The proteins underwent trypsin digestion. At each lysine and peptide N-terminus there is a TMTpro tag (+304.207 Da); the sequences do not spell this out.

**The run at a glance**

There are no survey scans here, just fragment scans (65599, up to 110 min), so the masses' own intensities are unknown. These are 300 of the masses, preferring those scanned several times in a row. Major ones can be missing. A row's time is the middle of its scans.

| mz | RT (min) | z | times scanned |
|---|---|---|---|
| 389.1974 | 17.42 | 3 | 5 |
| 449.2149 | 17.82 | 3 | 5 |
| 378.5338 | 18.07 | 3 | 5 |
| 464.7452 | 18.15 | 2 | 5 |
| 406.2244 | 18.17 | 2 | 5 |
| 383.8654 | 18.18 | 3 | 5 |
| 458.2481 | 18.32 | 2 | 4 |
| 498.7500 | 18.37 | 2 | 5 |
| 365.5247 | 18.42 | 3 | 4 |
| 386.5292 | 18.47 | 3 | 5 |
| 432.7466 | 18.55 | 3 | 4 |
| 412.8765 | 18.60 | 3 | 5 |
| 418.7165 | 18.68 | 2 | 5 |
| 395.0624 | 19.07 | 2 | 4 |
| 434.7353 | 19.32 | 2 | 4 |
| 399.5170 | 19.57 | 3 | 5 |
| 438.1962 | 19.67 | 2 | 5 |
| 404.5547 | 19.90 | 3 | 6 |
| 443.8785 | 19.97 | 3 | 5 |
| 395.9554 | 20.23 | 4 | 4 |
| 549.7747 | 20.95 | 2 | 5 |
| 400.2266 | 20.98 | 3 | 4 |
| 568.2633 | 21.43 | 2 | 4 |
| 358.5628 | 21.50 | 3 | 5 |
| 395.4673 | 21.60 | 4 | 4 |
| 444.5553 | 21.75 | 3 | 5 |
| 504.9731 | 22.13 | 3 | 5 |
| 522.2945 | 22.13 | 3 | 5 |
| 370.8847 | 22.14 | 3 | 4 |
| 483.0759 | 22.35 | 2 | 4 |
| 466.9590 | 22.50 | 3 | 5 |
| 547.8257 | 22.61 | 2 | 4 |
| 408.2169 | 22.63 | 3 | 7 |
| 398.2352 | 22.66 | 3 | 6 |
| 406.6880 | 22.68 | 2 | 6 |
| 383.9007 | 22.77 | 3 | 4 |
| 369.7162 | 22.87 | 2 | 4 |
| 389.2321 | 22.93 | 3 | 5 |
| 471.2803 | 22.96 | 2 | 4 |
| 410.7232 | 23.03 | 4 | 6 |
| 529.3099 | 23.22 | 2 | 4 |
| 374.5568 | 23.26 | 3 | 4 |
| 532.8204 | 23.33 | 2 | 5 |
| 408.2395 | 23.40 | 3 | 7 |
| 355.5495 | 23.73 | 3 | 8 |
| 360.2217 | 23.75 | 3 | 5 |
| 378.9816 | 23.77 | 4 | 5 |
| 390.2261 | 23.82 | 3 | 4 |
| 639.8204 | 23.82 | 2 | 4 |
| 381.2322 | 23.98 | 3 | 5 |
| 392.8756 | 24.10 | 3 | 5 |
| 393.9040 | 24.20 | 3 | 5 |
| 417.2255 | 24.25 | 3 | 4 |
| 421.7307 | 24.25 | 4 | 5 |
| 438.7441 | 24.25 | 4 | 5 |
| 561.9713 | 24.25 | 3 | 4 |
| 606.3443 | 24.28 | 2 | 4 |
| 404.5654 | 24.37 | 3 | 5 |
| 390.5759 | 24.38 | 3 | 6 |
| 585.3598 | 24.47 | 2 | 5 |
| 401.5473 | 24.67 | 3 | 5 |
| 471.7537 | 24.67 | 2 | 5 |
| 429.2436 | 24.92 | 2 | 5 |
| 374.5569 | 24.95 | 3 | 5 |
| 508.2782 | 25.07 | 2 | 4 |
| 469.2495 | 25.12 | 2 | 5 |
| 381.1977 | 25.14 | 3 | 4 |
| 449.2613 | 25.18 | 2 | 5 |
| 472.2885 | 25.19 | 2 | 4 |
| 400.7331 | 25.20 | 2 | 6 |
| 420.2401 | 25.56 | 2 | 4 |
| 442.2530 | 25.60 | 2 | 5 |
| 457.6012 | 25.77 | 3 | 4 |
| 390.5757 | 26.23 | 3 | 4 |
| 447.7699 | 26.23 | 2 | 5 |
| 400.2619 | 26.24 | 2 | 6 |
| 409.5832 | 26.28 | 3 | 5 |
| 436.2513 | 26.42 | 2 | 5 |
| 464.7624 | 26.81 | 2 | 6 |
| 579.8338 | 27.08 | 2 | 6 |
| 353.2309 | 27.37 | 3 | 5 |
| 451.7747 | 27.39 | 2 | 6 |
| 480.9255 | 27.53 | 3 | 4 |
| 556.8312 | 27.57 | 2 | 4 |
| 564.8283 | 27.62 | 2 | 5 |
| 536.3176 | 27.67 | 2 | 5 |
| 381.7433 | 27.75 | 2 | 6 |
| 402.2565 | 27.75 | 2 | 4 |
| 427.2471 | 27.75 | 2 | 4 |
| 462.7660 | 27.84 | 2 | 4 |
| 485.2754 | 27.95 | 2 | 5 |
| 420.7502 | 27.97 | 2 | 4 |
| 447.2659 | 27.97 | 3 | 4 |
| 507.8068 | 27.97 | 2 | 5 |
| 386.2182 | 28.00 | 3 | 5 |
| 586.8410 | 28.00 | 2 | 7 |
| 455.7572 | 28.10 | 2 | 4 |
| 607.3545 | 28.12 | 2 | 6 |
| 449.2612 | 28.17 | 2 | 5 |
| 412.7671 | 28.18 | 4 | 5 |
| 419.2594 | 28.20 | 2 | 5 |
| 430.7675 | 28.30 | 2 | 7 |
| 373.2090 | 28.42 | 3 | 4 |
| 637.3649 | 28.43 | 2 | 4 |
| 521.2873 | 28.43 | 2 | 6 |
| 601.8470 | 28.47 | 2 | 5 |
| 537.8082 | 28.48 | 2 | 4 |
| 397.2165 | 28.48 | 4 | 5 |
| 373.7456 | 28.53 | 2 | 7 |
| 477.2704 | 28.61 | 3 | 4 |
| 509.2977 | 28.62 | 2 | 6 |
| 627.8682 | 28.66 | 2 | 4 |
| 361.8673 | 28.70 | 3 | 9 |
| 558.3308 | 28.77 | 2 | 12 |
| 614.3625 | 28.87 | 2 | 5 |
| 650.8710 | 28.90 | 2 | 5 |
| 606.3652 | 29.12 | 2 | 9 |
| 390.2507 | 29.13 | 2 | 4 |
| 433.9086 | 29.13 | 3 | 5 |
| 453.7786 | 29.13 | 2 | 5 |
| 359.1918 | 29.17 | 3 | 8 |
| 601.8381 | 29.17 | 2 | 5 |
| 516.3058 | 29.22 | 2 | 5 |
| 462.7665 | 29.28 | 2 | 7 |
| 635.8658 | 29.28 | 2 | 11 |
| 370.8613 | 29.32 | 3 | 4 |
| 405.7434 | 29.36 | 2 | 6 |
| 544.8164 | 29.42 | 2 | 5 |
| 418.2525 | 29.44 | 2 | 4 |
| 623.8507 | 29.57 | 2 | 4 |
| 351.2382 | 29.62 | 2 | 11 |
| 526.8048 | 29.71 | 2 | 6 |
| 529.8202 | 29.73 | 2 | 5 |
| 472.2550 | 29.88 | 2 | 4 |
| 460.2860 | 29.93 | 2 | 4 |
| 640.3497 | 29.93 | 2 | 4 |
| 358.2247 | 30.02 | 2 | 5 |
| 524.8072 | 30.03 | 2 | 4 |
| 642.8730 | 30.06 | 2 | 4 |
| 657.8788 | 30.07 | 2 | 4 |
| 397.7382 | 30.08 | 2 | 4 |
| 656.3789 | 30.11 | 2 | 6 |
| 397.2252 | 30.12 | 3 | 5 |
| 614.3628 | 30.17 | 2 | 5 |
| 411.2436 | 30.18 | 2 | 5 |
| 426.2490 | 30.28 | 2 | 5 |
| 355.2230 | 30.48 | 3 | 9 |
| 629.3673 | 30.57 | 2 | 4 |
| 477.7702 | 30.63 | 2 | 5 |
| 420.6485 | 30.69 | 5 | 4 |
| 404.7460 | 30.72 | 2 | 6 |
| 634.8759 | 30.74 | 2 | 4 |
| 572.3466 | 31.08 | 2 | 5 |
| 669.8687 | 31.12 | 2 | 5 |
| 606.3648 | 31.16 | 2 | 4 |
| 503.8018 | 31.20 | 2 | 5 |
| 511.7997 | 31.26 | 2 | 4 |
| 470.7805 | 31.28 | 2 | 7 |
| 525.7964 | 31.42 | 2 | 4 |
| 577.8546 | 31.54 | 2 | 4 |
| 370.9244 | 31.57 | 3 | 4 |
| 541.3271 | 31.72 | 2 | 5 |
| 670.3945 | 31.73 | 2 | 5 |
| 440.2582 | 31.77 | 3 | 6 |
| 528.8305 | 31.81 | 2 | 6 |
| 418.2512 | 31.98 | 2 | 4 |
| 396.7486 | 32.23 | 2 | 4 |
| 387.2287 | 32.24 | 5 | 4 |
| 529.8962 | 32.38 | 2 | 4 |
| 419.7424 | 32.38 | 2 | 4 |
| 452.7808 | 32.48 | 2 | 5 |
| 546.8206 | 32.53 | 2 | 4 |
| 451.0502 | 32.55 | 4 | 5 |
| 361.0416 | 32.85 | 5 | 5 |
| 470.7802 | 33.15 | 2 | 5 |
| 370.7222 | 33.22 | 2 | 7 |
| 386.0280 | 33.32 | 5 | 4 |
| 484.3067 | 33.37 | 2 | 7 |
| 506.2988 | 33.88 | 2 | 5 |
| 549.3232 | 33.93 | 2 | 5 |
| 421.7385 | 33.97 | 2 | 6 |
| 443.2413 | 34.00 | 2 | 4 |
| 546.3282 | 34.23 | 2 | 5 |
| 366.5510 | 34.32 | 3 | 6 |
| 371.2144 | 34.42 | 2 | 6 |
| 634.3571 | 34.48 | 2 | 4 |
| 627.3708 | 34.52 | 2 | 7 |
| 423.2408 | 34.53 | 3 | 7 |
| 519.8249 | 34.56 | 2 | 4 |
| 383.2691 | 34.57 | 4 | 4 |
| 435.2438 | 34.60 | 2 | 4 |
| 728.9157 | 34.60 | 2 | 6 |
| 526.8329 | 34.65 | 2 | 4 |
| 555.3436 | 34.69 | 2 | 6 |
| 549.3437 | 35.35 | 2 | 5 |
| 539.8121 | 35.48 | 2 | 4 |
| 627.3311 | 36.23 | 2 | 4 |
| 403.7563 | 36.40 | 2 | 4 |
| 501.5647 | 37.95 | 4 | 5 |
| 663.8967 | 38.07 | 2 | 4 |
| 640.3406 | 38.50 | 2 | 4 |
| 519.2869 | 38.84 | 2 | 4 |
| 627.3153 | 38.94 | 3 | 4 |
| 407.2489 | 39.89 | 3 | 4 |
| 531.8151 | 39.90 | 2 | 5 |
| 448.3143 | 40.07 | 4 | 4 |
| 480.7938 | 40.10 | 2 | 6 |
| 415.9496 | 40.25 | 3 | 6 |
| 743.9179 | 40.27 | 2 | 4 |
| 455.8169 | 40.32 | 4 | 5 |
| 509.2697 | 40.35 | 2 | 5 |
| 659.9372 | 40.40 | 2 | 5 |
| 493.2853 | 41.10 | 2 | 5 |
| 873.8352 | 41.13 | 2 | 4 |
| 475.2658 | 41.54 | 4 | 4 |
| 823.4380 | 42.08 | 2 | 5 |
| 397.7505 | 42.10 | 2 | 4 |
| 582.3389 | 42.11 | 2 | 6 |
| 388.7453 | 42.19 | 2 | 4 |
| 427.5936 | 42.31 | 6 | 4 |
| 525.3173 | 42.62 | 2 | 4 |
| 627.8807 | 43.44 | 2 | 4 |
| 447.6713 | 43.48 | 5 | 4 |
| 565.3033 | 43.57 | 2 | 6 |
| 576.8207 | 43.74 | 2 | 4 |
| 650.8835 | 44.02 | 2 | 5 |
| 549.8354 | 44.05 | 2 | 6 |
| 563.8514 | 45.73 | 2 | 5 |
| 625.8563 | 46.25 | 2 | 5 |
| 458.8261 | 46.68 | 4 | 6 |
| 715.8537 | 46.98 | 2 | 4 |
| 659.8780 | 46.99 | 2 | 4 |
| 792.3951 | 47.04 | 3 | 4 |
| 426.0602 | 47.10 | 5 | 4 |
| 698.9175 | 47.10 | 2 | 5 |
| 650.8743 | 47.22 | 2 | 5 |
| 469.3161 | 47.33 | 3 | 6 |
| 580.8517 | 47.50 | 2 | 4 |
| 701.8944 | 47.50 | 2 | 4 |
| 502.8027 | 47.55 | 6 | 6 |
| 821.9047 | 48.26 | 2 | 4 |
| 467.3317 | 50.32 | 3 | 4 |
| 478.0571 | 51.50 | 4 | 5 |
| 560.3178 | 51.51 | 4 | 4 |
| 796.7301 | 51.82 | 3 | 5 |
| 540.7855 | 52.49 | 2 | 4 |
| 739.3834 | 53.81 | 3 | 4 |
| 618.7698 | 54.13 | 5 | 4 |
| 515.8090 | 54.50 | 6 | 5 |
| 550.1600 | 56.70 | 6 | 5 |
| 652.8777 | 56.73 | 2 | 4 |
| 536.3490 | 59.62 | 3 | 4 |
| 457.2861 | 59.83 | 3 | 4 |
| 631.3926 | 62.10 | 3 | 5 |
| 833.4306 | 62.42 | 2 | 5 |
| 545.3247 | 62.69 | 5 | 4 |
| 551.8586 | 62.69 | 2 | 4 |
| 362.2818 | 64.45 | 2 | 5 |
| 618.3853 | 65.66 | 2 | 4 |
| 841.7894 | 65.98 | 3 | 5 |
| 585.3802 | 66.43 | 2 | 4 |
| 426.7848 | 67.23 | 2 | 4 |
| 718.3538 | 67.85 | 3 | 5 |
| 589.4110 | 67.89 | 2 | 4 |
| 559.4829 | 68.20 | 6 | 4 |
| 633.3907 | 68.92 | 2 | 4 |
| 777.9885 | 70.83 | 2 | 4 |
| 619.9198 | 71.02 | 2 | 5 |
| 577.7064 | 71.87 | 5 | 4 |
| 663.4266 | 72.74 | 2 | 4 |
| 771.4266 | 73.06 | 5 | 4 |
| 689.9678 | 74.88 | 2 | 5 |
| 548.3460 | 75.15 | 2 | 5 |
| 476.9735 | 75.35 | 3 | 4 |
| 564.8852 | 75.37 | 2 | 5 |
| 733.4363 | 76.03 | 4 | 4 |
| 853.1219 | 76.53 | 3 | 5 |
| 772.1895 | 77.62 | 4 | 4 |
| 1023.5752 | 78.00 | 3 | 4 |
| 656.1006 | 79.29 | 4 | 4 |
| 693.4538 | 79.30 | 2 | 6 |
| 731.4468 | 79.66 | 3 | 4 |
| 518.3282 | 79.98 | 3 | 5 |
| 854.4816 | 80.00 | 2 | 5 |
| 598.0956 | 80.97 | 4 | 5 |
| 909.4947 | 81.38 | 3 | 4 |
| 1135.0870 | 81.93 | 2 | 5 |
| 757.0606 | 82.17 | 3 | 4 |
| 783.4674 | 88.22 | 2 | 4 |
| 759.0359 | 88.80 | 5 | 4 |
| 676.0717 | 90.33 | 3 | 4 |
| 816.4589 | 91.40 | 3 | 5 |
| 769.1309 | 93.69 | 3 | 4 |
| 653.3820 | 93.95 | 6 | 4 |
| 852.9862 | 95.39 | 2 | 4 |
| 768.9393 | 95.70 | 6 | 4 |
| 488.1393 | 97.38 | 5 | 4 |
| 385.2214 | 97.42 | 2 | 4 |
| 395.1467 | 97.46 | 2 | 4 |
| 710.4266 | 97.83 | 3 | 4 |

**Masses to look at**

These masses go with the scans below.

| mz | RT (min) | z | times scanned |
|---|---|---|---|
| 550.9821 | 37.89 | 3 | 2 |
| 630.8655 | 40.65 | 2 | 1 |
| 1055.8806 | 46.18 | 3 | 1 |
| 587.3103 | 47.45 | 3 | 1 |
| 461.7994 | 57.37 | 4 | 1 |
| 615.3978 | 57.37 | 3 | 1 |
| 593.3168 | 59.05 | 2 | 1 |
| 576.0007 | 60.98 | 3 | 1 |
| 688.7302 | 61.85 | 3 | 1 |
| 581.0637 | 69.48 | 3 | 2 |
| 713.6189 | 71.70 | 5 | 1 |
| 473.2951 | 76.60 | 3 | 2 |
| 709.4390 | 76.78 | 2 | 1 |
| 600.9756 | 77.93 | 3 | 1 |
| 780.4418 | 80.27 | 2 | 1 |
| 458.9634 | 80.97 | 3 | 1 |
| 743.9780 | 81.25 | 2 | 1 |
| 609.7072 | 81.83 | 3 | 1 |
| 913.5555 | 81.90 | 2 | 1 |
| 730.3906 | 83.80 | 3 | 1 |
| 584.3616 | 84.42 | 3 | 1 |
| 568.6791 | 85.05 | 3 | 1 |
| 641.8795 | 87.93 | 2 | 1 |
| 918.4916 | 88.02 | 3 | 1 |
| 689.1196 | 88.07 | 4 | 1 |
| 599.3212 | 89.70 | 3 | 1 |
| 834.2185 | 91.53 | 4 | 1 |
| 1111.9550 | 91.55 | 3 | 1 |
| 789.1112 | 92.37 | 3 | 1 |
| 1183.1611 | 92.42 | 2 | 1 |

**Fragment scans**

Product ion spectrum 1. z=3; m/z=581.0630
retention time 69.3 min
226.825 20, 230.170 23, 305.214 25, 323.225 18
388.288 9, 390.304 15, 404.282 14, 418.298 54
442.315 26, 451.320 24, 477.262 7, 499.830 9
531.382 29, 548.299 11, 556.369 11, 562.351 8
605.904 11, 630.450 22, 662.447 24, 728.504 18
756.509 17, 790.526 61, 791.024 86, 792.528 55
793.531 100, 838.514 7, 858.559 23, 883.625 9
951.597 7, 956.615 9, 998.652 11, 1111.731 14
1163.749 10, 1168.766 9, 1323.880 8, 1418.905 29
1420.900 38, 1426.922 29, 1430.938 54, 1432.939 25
Rank 1: ILVIDKK 0.99
Peak labels:
305.214: cleaved tag
390.304: a1
418.298: b1
442.315: y2++
451.320: y1
499.830: y3++
531.382: b2
556.369: y4++
605.904: y5++
630.450: b3
662.447: y6++
858.559: b5
883.625: y2
998.652: y3
1111.731: y4
1323.880: y6

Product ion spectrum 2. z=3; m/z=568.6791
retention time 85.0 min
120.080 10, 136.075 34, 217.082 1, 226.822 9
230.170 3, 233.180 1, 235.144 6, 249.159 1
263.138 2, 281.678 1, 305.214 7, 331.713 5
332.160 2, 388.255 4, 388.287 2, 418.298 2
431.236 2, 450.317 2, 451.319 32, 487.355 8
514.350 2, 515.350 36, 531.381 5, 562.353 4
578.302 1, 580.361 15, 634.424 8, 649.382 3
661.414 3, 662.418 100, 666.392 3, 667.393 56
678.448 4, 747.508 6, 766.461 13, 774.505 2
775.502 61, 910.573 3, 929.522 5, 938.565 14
Rank 1: PIFIYVSEK 0.99
Peak labels:
120.080: immonium F
136.075: immonium Y
217.082: int(SE)
235.144: int(YV-CO)
263.138: int(YV)
281.678: y2-H2O++
305.214: cleaved tag
451.319: y1
487.355: a2
515.350: b2
562.353: y2-H2O
580.361: y2
634.424: a3
649.382: y3-H2O
662.418: b3
667.393: y3
747.508: a4
766.461: y4
775.502: b4
910.573: a5
929.522: y5
938.565: b5

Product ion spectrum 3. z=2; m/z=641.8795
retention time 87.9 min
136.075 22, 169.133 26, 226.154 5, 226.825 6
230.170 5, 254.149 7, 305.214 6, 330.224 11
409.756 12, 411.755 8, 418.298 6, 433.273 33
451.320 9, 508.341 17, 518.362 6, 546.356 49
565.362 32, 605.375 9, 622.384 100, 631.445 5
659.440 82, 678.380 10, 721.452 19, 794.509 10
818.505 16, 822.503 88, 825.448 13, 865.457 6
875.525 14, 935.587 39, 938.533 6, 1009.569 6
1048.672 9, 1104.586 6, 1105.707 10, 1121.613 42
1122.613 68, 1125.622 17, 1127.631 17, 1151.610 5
Rank 1: IMEFLAVR 0.90
Peak labels:
305.214: cleaved tag
418.298: b1
605.375: y5
678.380: b3
825.448: b4
865.457: y7
938.533: b5
1009.569: b6
Further peaks fit a co-eluting peptide: QILYLLGPVGGGK (3+, m/z 641.74): y1 451.320, y2 508.341, b2 546.356, y3 565.362, y4 622.384, b3 659.440, y5 721.452, y6 818.505, b4 822.503, y7 875.525, b5 935.587, b6 1048.672

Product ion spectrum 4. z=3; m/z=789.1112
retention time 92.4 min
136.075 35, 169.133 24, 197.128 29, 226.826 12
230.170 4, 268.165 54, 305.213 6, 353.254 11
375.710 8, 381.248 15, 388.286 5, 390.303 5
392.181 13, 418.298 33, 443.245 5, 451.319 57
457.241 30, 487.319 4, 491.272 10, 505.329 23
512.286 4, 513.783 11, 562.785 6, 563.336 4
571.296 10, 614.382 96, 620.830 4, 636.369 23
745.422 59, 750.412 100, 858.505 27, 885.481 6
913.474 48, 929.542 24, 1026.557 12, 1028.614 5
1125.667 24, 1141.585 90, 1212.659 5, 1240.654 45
Rank 1: ISMNYLDVPVALMYK 0.99
Peak labels:
136.075: immonium Y
169.133: int(VP-CO)
197.128: int(VP)
268.165: int(PVA)
305.213: cleaved tag
381.248: int(PVAL)
390.303: a1
392.181: int(YLD)
418.298: b1
451.319: y1
487.319: b2-H2O
505.329: b2
512.286: int(PVALM)
563.336: y7++
614.382: y2
636.369: b3
745.422: y3
750.412: b4
858.505: y4
885.481: a5
913.474: b5
929.542: y5
1026.557: b6
1028.614: y6
1125.667: y7
1141.585: b7
1212.659: a8
1240.654: b8

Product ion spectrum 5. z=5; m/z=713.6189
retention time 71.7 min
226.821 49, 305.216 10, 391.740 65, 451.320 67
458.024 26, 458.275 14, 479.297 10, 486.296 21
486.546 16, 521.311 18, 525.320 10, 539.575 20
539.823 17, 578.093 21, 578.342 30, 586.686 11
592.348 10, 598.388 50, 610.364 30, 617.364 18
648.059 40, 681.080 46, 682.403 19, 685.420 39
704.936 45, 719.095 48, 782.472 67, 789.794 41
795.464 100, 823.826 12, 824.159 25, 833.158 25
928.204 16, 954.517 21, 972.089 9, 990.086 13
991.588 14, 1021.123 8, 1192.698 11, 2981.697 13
Rank 1: RFQQAGHKPVALVGGATGLIGDPSFK 0.99
Peak labels:
305.216: cleaved tag
391.740: y4++
451.320: y1
521.311: b8+++
586.686: b10+++
598.388: y2
610.364: b11+++
648.059: b12+++
681.080: b13+++
685.420: y3
719.095: b15+++
782.472: y4
795.464: b18+++
833.158: b19+++
928.204: b22+++
954.517: y6
1021.123: b13++
1192.698: b18++

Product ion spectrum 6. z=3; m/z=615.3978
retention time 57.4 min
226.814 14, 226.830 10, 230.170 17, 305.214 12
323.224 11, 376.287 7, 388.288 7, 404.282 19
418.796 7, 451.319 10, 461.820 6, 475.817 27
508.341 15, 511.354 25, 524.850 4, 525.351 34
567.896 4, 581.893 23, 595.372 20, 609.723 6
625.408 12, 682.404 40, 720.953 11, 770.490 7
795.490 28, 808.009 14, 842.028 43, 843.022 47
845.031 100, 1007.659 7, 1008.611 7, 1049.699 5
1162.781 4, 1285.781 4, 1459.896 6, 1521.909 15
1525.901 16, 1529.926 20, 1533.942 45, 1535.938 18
Rank 1: VKNVLSSGK 0.99
Peak labels:
305.214: cleaved tag
376.287: a1
404.282: b1
418.796: b2++
451.319: y1
475.817: b3++
508.341: y2
525.351: b4++
581.893: b5++
595.372: y3
609.723: precursor-NH3+++
625.408: b6++
682.404: y4
720.953: y8++
795.490: y5
1049.699: b4
1162.781: b5

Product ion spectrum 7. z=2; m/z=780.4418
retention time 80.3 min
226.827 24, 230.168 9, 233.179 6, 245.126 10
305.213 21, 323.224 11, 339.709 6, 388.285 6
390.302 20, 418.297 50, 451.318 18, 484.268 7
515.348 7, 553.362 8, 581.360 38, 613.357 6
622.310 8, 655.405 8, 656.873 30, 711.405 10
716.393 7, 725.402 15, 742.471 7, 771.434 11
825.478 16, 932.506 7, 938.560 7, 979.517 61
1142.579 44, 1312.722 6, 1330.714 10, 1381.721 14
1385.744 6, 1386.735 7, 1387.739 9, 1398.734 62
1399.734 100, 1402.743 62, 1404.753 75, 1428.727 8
Rank 1: LYPFLSSSVSR 0.99
Peak labels:
245.126: y2-NH3
305.213: cleaved tag
390.302: a1
418.297: b1
553.362: a2
581.360: b2
622.310: y6
771.434: precursor-H2O++
825.478: b4
938.560: b5
979.517: y9
1142.579: y10
1385.744: b10
1386.735: b10 13C
1387.739: b10 13C2

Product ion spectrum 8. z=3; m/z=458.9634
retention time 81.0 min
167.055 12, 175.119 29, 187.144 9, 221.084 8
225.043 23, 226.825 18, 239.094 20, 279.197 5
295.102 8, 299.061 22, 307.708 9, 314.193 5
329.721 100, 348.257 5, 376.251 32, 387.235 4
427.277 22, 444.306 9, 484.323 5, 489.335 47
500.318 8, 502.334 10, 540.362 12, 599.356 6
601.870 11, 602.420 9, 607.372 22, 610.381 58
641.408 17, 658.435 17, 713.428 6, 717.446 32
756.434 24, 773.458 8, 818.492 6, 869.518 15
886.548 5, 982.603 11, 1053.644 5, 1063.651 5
Rank 1: ALLDTLLRR 0.99
Peak labels:
175.119: y1
279.197: y4++
314.193: y2-NH3
329.721: y5++
348.257: a1
376.251: b1
387.235: y6++
427.277: y3-NH3
444.306: y3
484.323: int(TLLR)
489.335: b2
500.318: y8++
540.362: y4-NH3
602.420: b3
641.408: y5-NH3
658.435: y5
717.446: b4
756.434: y6-NH3
773.458: y6
818.492: b5
869.518: y7-NH3
886.548: y7
982.603: y8-NH3

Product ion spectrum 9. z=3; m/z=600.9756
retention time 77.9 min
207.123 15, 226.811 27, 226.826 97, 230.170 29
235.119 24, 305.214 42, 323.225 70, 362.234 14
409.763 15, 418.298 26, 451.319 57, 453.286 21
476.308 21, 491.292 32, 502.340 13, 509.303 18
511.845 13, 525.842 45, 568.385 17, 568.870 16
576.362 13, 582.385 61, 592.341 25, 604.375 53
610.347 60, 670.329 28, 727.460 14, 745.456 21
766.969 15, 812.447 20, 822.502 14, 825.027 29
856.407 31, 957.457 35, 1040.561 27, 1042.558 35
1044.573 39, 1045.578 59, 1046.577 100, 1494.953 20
Rank 1: GFTPHTWSFFGGR 0.90
Peak labels:
305.214: cleaved tag
362.234: b1
491.292: b2-H2O
509.303: b2
592.341: b3-H2O
610.347: b3
670.329: y6
856.407: y7
957.457: y8

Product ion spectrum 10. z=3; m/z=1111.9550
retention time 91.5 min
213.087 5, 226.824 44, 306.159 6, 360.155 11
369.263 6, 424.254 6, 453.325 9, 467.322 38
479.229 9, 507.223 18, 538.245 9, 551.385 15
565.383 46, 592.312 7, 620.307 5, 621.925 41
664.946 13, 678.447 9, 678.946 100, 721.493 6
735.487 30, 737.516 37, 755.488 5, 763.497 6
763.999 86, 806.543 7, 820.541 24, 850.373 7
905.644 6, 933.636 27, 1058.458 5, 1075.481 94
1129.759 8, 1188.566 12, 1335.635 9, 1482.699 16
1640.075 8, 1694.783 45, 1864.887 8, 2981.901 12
Rank 1: KPVPVLNIGLPDFFIPQGTQEEMR 0.99
Peak labels:
213.087: int(PD)
306.159: y2
360.155: int(PDF)
369.263: b1++
424.254: int(PVLN)
467.322: b3++
507.223: int(PDFF)
538.245: y9++
565.383: b5++
620.307: int(PDFFI)
621.925: b6++
678.946: b7++
735.487: b8++
737.516: b1
755.488: b9-NH3++
763.999: b9++
820.541: b10++
850.373: y7
905.644: a3
933.636: b3
1058.458: y9-NH3
1075.481: y9
1129.759: b5
1188.566: y10
1335.635: y11
1482.699: y12
1640.075: b10
1694.783: y14
1864.887: y16

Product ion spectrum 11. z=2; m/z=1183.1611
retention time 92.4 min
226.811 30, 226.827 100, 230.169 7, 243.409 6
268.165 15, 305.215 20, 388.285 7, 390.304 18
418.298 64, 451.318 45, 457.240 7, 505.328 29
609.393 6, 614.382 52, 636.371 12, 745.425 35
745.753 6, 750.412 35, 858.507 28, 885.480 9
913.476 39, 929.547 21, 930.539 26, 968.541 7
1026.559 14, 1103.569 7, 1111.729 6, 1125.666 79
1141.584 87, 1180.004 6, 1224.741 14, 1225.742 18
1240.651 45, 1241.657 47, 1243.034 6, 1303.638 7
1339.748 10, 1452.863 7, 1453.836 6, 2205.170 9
Same neutral mass as scan 4, in a different charge state and at about the same time. Shared peaks include that scan's b7, b8, y1, y2, y3, y4, y5 and y7.
Rank 1: ISMNYLDVPVALMYK 0.99
Peak labels:
268.165: int(PVA)
305.215: cleaved tag
390.304: a1
418.298: b1
451.318: y1
505.328: b2
614.382: y2
636.371: b3
745.425: y3
750.412: b4
858.507: y4
885.480: a5
913.476: b5
929.547: y5
1026.559: b6
1125.666: y7
1141.584: b7
1224.741: y8
1225.742: y8 13C
1240.651: b8
1241.657: b8 13C
1339.748: y9

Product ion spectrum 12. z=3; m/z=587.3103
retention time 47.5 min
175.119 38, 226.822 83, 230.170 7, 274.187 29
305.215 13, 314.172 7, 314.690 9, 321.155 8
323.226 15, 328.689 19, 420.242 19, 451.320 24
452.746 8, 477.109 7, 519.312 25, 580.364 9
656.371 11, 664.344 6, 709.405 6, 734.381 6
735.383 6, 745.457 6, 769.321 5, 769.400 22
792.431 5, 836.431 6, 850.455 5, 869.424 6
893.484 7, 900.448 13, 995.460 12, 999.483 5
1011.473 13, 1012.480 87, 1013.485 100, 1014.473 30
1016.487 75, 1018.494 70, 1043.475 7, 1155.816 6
Rank 1: DVHFTM[Oxidation]EEK 0.90
Peak labels:
305.215: cleaved tag
328.689: b3++
420.242: b1
451.320: y1
452.746: b5++
519.312: b2
580.364: y2
656.371: b3
709.405: y3

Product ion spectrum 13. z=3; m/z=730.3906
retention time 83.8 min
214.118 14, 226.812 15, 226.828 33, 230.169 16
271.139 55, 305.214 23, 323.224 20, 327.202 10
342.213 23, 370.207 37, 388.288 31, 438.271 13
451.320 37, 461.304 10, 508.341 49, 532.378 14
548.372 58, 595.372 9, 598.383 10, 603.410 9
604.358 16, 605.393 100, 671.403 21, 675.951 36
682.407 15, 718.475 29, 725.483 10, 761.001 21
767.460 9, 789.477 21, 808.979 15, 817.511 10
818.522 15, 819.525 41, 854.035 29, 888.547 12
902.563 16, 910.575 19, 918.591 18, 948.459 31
Rank 1: AAAEADDIFGELSSGK 0.90
Peak labels:
305.214: cleaved tag
451.320: y1
508.341: y2
595.372: y3
682.407: y4
948.459: b7

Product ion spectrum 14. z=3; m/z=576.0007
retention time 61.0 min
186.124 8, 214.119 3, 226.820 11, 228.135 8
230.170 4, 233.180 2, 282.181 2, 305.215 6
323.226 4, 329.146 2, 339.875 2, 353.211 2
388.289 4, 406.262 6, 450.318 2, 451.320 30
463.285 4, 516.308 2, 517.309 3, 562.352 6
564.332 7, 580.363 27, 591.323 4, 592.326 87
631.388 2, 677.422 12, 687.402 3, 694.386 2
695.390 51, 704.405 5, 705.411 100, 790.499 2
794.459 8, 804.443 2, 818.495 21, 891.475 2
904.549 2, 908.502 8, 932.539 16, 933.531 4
Rank 1: TGEIINVDEK 0.99
Peak labels:
186.124: int(NV-CO)
214.119: int(NV)
228.135: int(IN)
305.215: cleaved tag
329.146: int(NVD)
406.262: b1
451.320: y1
463.285: b2
562.352: y2-H2O
564.332: a3
580.363: y2
592.326: b3
687.402: b4-H2O
695.390: y3
705.411: b4
790.499: a5
794.459: y4
818.495: b5
891.475: y5-NH3
904.549: a6
908.502: y5
932.539: b6

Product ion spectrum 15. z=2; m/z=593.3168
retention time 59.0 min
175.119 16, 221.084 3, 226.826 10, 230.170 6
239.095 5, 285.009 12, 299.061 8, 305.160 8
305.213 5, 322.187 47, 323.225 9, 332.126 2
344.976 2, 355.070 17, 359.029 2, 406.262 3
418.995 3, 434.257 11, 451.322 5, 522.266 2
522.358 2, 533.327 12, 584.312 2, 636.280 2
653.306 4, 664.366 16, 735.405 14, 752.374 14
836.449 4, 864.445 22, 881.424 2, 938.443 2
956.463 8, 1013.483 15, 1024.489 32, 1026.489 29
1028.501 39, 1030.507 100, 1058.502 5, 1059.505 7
Rank 1: EVMAEFR 0.99
Peak labels:
175.119: y1
305.160: y2-NH3
305.213: cleaved tag
322.187: y2
332.126: int(MAE)
406.262: a1
434.257: b1
522.266: y4
533.327: b2
584.312: precursor-H2O++
636.280: y5-NH3
653.306: y5
664.366: b3
735.405: b4
752.374: y6
836.449: a5
864.445: b5

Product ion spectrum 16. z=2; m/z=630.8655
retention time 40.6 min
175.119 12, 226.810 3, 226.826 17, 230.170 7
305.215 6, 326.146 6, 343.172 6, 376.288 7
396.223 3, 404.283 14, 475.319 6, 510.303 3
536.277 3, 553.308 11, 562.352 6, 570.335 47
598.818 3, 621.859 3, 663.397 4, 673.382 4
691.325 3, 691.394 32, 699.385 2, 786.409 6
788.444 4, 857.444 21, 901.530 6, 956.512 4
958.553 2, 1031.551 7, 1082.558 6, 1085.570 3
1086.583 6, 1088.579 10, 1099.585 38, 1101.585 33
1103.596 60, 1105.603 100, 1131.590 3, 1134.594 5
Rank 1: VASEPIGQR 0.99
Peak labels:
175.119: y1
305.215: cleaved tag
343.172: y3-NH3
376.288: a1
396.223: int(PIGQ)
404.283: b1
475.319: b2
553.308: y5-NH3
562.352: b3
570.335: y5
621.859: precursor-H2O++
663.397: a4
673.382: b4-H2O
691.394: b4
699.385: y6
786.409: y7
788.444: b5
857.444: y8
901.530: b6
958.553: b7

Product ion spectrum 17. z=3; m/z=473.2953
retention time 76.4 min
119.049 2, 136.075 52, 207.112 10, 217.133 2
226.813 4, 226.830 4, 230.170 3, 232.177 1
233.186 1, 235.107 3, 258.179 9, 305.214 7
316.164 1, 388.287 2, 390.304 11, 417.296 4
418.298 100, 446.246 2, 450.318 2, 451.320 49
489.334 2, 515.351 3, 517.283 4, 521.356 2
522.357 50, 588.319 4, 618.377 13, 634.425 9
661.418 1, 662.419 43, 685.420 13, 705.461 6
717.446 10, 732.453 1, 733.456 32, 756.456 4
Rank 1: LPFAYAK 0.99
Peak labels:
136.075: immonium Y
207.112: int(AY-CO)
235.107: int(AY)
305.214: cleaved tag
316.164: int(PFA)
390.304: a1
418.298: b1
451.320: y1
515.351: b2
522.357: y2
634.425: a3
662.419: b3
685.420: y3
705.461: a4
733.456: b4
756.456: y4

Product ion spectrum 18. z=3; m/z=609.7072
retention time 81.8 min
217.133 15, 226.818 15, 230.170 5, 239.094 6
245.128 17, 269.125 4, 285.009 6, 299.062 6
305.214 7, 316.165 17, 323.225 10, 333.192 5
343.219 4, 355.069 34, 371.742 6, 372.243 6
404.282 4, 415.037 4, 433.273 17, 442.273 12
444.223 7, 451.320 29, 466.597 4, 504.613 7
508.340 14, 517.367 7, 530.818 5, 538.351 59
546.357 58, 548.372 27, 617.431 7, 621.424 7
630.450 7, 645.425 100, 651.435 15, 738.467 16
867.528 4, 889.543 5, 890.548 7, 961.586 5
Rank 1: GALVPFAQSLSK as its M+1 isotope 0.99
Peak labels:
217.133: int(PF-CO)
245.128: int(PF)
305.214: cleaved tag
316.165: int(PFA)
433.273: b2
444.223: int(PFAQ)
451.320: y1
538.351: y2
546.357: b3
617.431: a4
645.425: b4
651.435: y3
738.467: y4
889.543: b6
890.548: b6 13C

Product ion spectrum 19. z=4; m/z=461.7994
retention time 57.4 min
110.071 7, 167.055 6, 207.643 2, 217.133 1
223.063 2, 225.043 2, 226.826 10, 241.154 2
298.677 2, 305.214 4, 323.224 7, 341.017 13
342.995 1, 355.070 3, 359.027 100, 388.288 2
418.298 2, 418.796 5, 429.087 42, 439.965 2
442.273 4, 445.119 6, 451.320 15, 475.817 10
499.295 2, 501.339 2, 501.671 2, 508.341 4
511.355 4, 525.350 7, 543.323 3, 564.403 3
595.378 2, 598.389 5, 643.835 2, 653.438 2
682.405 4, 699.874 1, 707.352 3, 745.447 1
The same neutral mass as scan 6, at another charge and at about the same time. Recurring here: scan 6's b2++, b3++, b4++, y1, y2, y3 and y4.
Rank 1: VKNVLSSGK 0.99
Peak labels:
305.214: cleaved tag
418.796: b2++
451.320: y1
475.817: b3++
508.341: y2
525.350: b4++
595.378: y3
682.405: y4

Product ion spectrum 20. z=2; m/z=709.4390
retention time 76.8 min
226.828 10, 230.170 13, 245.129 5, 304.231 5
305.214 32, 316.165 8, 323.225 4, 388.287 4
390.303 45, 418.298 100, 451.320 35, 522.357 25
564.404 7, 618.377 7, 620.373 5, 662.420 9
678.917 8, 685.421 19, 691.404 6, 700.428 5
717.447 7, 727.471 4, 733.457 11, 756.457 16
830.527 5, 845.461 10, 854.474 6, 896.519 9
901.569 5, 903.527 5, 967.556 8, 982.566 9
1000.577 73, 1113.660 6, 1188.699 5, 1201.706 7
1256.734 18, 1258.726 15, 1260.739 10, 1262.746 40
Same neutral mass as scan 17, in a different charge state and at about the same time. Shared peaks include scan 17's b1, b3, b4, y1, y2, y3 and y4.
Rank 1: LPFAYAK 0.99
Peak labels:
245.129: int(PF)
305.214: cleaved tag
316.165: int(PFA)
390.303: a1
418.298: b1
451.320: y1
522.357: y2
662.420: b3
685.421: y3
700.428: precursor-H2O++
733.457: b4
756.457: y4
896.519: b5
903.527: y5
967.556: b6
1000.577: y6

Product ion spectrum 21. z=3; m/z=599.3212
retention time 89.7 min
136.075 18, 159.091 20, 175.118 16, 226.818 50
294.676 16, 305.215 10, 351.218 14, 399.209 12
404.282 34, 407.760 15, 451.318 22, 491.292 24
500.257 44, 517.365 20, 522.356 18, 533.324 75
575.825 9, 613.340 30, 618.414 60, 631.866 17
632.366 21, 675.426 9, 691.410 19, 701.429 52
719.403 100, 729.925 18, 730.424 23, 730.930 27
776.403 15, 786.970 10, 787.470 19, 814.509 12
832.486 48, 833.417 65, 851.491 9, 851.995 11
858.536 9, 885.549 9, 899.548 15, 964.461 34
Rank 1: VEWLMGYLTSHR 0.99
Peak labels:
136.075: immonium Y
159.091: immonium W
175.118: y1
305.215: cleaved tag
399.209: y3
404.282: b1
500.257: y4
533.324: b2
613.340: y5
691.410: a3
719.403: b3
776.403: y6
832.486: b4
833.417: y7
964.461: y8

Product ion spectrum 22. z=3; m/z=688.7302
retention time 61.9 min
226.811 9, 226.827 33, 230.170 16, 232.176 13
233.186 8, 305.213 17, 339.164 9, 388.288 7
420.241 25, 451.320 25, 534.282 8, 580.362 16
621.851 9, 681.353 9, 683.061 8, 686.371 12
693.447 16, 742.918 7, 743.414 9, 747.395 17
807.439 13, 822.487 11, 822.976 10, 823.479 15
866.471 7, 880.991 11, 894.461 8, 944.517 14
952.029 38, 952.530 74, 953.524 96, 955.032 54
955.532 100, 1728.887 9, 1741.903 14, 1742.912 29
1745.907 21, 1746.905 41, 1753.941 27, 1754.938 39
Rank 1: DNFKEELEK 0.99
Peak labels:
305.213: cleaved tag
420.241: b1
451.320: y1
534.282: b2
580.362: y2
621.851: b5++
681.353: b3
683.061: precursor-NH3+++
686.371: b6++
693.447: y3
742.918: b7++
743.414: b7++ 13C
807.439: b8++
822.487: y4
822.976: y8++
823.479: y8++ 13C

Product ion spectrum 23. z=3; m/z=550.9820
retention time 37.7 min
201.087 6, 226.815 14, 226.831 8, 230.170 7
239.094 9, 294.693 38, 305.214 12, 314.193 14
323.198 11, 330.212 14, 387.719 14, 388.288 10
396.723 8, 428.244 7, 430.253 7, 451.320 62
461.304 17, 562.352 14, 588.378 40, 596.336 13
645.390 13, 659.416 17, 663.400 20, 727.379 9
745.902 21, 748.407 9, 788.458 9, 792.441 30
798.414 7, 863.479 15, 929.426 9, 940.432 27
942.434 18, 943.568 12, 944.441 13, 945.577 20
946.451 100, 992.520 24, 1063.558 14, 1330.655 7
Rank 1: GVTTEAEAHK 0.99
Peak labels:
201.087: int(EA)
294.693: y2++
305.214: cleaved tag
330.212: y3++
430.253: y5++
451.320: y1
461.304: b2
562.352: b3
588.378: y2
645.390: b4-H2O
659.416: y3
663.400: b4
788.458: y4
792.441: b5
863.479: b6
992.520: b7
1063.558: b8

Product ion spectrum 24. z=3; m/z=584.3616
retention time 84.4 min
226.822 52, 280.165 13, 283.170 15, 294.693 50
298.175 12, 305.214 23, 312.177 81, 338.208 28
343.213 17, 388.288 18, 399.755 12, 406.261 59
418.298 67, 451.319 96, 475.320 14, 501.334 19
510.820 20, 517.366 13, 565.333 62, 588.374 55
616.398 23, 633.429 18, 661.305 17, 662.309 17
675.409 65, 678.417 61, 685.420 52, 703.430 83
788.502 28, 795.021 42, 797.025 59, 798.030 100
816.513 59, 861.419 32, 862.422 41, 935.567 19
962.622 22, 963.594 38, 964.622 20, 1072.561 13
Rank 1: TPLSIFLSHK 0.99
Peak labels:
280.165: int(PLS-H2O)
294.693: y2++
298.175: int(PLS)
305.214: cleaved tag
338.208: y3++
406.261: b1
451.319: y1
475.320: a2
588.374: y2
616.398: b3
675.409: y3
685.420: b4-H2O
703.430: b4
816.513: b5
935.567: y5

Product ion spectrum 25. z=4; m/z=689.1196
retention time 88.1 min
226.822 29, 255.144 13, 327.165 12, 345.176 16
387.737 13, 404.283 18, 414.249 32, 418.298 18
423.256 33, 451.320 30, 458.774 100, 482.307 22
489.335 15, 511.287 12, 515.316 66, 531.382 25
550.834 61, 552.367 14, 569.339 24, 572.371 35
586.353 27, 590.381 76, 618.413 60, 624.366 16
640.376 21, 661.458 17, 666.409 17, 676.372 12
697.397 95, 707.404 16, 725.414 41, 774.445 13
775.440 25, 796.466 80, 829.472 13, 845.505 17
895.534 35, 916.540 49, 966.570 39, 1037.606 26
Rank 1: VYGTPYQWGPNLLMYNTK 0.90
Peak labels:
404.283: b1
451.320: y1
552.367: y2
624.366: b3
666.409: y3
707.404: b4-H2O
725.414: b4
829.472: y4
Further peaks fit a co-eluting peptide: ALTPSAALAAVVGASPLPR (3+, m/z 689.41): y4 482.307, b2 489.335, y5 569.339, b3 590.381, y6 640.376, y7 697.397, y8 796.466, b6 845.505, y9 895.534, b7 916.540, y10 966.570, y11 1037.606

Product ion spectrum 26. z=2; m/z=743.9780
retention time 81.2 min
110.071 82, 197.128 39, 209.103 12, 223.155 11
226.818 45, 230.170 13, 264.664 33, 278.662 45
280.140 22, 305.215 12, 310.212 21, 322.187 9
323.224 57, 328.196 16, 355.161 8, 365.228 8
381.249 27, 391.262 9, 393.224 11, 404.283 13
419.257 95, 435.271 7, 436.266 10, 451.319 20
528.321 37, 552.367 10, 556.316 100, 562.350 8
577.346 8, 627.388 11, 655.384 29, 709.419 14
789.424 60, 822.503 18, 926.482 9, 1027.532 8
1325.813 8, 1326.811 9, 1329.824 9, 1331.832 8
Rank 1: VSAFLITK 0.90
Peak labels:
305.215: cleaved tag
404.283: b1
451.319: y1
552.367: y2
562.350: b3
709.419: b4
822.503: b5

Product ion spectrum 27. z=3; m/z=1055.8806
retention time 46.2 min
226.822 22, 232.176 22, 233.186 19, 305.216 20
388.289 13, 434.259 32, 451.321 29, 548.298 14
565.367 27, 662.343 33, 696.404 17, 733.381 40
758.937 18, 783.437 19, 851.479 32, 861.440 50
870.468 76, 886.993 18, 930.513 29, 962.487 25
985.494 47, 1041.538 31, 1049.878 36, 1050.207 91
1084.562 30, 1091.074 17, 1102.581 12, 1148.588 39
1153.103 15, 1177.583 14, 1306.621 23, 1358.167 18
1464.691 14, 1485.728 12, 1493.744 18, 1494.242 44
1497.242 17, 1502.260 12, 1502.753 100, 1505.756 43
Rank 1: ENNAQTTNESAGQKVDSSMNK 0.99
Peak labels:
305.216: cleaved tag
434.259: b1
451.321: y1
548.298: b2
565.367: y2
662.343: b3
696.404: y3
733.381: b4
758.937: y8++
783.437: y4
851.479: y10++
861.440: b5
870.468: y5
886.993: y11++
930.513: y12++
962.487: b6
985.494: y6
1041.538: b14++
1049.878: precursor-H2O+++
1050.207: precursor-NH3+++
1084.562: y7
1091.074: b15++
1102.581: y15++
1148.588: b16++
1153.103: y16++
1177.583: b8
1306.621: b9
1358.167: b20++
1464.691: b11

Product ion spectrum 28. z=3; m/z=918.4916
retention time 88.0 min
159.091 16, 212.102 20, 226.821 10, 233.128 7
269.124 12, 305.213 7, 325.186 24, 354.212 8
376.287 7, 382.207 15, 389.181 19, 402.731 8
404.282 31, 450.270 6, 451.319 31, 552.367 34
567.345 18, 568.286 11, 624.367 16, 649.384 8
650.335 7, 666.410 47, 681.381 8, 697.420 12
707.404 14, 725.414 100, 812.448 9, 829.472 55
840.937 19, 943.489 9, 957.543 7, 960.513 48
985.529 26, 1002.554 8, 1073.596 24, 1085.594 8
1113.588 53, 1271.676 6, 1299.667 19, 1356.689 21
The same neutral mass as scan 25, in a different charge state and at about the same time. The peaks in common include scan 25's b1, b3, b4, y1, y2, y3 and y4.
Rank 1: VYGTPYQWGPNLLMYNTK 0.99
Peak labels:
159.091: immonium W
212.102: int(PN)
269.124: int(GPN)
305.213: cleaved tag
325.186: int(PNL)
376.287: a1
382.207: int(GPNL)
389.181: int(PYQ)
404.282: b1
451.319: y1
552.367: y2
567.345: b2
624.367: b3
649.384: y3-NH3
666.410: y3
697.420: a4
707.404: b4-H2O
725.414: b4
812.448: y4-NH3
829.472: y4
943.489: y5-NH3
960.513: y5
985.529: b6
1073.596: y6
1085.594: a7
1113.588: b7
1271.676: a8
1299.667: b8
1356.689: b9

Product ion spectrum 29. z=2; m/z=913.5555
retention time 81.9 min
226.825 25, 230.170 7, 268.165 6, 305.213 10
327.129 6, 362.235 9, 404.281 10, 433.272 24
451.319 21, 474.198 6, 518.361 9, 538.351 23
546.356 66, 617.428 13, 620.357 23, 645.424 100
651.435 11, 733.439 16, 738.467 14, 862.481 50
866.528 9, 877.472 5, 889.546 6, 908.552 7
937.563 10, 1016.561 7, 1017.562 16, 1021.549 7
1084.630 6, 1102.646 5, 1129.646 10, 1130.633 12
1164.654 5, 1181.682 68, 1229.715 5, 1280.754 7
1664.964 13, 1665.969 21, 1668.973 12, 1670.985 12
Rank 1: GALVPFAQSLSK 0.99
Peak labels:
305.213: cleaved tag
362.235: b1
433.272: b2
451.319: y1
518.361: a3
538.351: y2
546.356: b3
617.428: a4
645.424: b4
651.435: y3
738.467: y4
866.528: y5
889.546: b6
937.563: y6
1084.630: y7
1164.654: y8-NH3
1181.682: y8
1280.754: y9

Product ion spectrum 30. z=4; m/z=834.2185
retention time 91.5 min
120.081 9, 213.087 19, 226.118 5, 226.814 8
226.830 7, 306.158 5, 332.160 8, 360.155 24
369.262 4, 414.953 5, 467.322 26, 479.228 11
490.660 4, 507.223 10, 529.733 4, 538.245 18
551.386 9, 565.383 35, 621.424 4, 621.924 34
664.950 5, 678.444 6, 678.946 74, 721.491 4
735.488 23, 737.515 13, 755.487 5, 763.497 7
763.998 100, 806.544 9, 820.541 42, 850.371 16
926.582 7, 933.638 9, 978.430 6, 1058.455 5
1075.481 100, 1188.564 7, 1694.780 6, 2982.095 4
Same neutral mass as scan 10, in a different charge state and at about the same time. Recurring here: scan 10's b9++, b10++, y2, y7, y9, y9++, y10 and y14.
Rank 1: KPVPVLNIGLPDFFIPQGTQEEMR 0.99
Peak labels:
120.081: immonium F
213.087: int(PD)
226.118: int(PQ)
306.158: y2
360.155: int(PDF)
369.262: b1++
467.322: b3++
507.223: int(PDFF)
529.733: y9-NH3++
538.245: y9++
565.383: b5++
621.924: b6++
678.946: b7++
735.488: b8++
737.515: b1
755.487: b9-NH3++
763.998: b9++
820.541: b10++
850.371: y7
926.582: b12++
933.638: b3
978.430: y8
1058.455: y9-NH3
1075.481: y9
1188.564: y10
1694.780: y14

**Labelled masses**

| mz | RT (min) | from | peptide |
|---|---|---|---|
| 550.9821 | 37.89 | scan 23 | GVTTEAEAHK |
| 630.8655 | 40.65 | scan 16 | VASEPIGQR |
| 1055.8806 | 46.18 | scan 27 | ENNAQTTNESAGQKVDSSMNK |
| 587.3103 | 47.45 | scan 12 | DVHFTM[Oxidation]EEK |
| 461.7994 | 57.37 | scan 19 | VKNVLSSGK |
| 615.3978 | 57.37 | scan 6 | VKNVLSSGK |
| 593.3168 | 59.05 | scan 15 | EVMAEFR |
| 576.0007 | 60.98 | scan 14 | TGEIINVDEK |
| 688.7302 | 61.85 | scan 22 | DNFKEELEK |
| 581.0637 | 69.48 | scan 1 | ILVIDKK |
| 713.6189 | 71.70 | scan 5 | RFQQAGHKPVALVGGATGLIGDPSFK |
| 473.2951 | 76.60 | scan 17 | LPFAYAK |
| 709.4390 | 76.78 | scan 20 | LPFAYAK |
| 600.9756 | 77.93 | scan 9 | GFTPHTWSFFGGR |
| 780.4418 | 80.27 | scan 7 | LYPFLSSSVSR |
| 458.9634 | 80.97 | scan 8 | ALLDTLLRR |
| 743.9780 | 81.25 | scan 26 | VSAFLITK |
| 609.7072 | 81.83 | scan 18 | GALVPFAQSLSK as its M+1 isotope |
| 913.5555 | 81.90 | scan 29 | GALVPFAQSLSK |
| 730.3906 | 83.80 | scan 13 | AAAEADDIFGELSSGK |
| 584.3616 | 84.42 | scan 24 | TPLSIFLSHK |
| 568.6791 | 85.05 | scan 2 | PIFIYVSEK |
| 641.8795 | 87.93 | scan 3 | IMEFLAVR |
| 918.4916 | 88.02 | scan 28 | VYGTPYQWGPNLLMYNTK |
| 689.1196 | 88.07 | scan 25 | VYGTPYQWGPNLLMYNTK |
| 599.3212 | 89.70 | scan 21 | VEWLMGYLTSHR |
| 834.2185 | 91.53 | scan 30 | KPVPVLNIGLPDFFIPQGTQEEMR |
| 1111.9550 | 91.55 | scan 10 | KPVPVLNIGLPDFFIPQGTQEEMR |
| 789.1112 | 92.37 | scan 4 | ISMNYLDVPVALMYK |
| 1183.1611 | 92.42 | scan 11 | ISMNYLDVPVALMYK |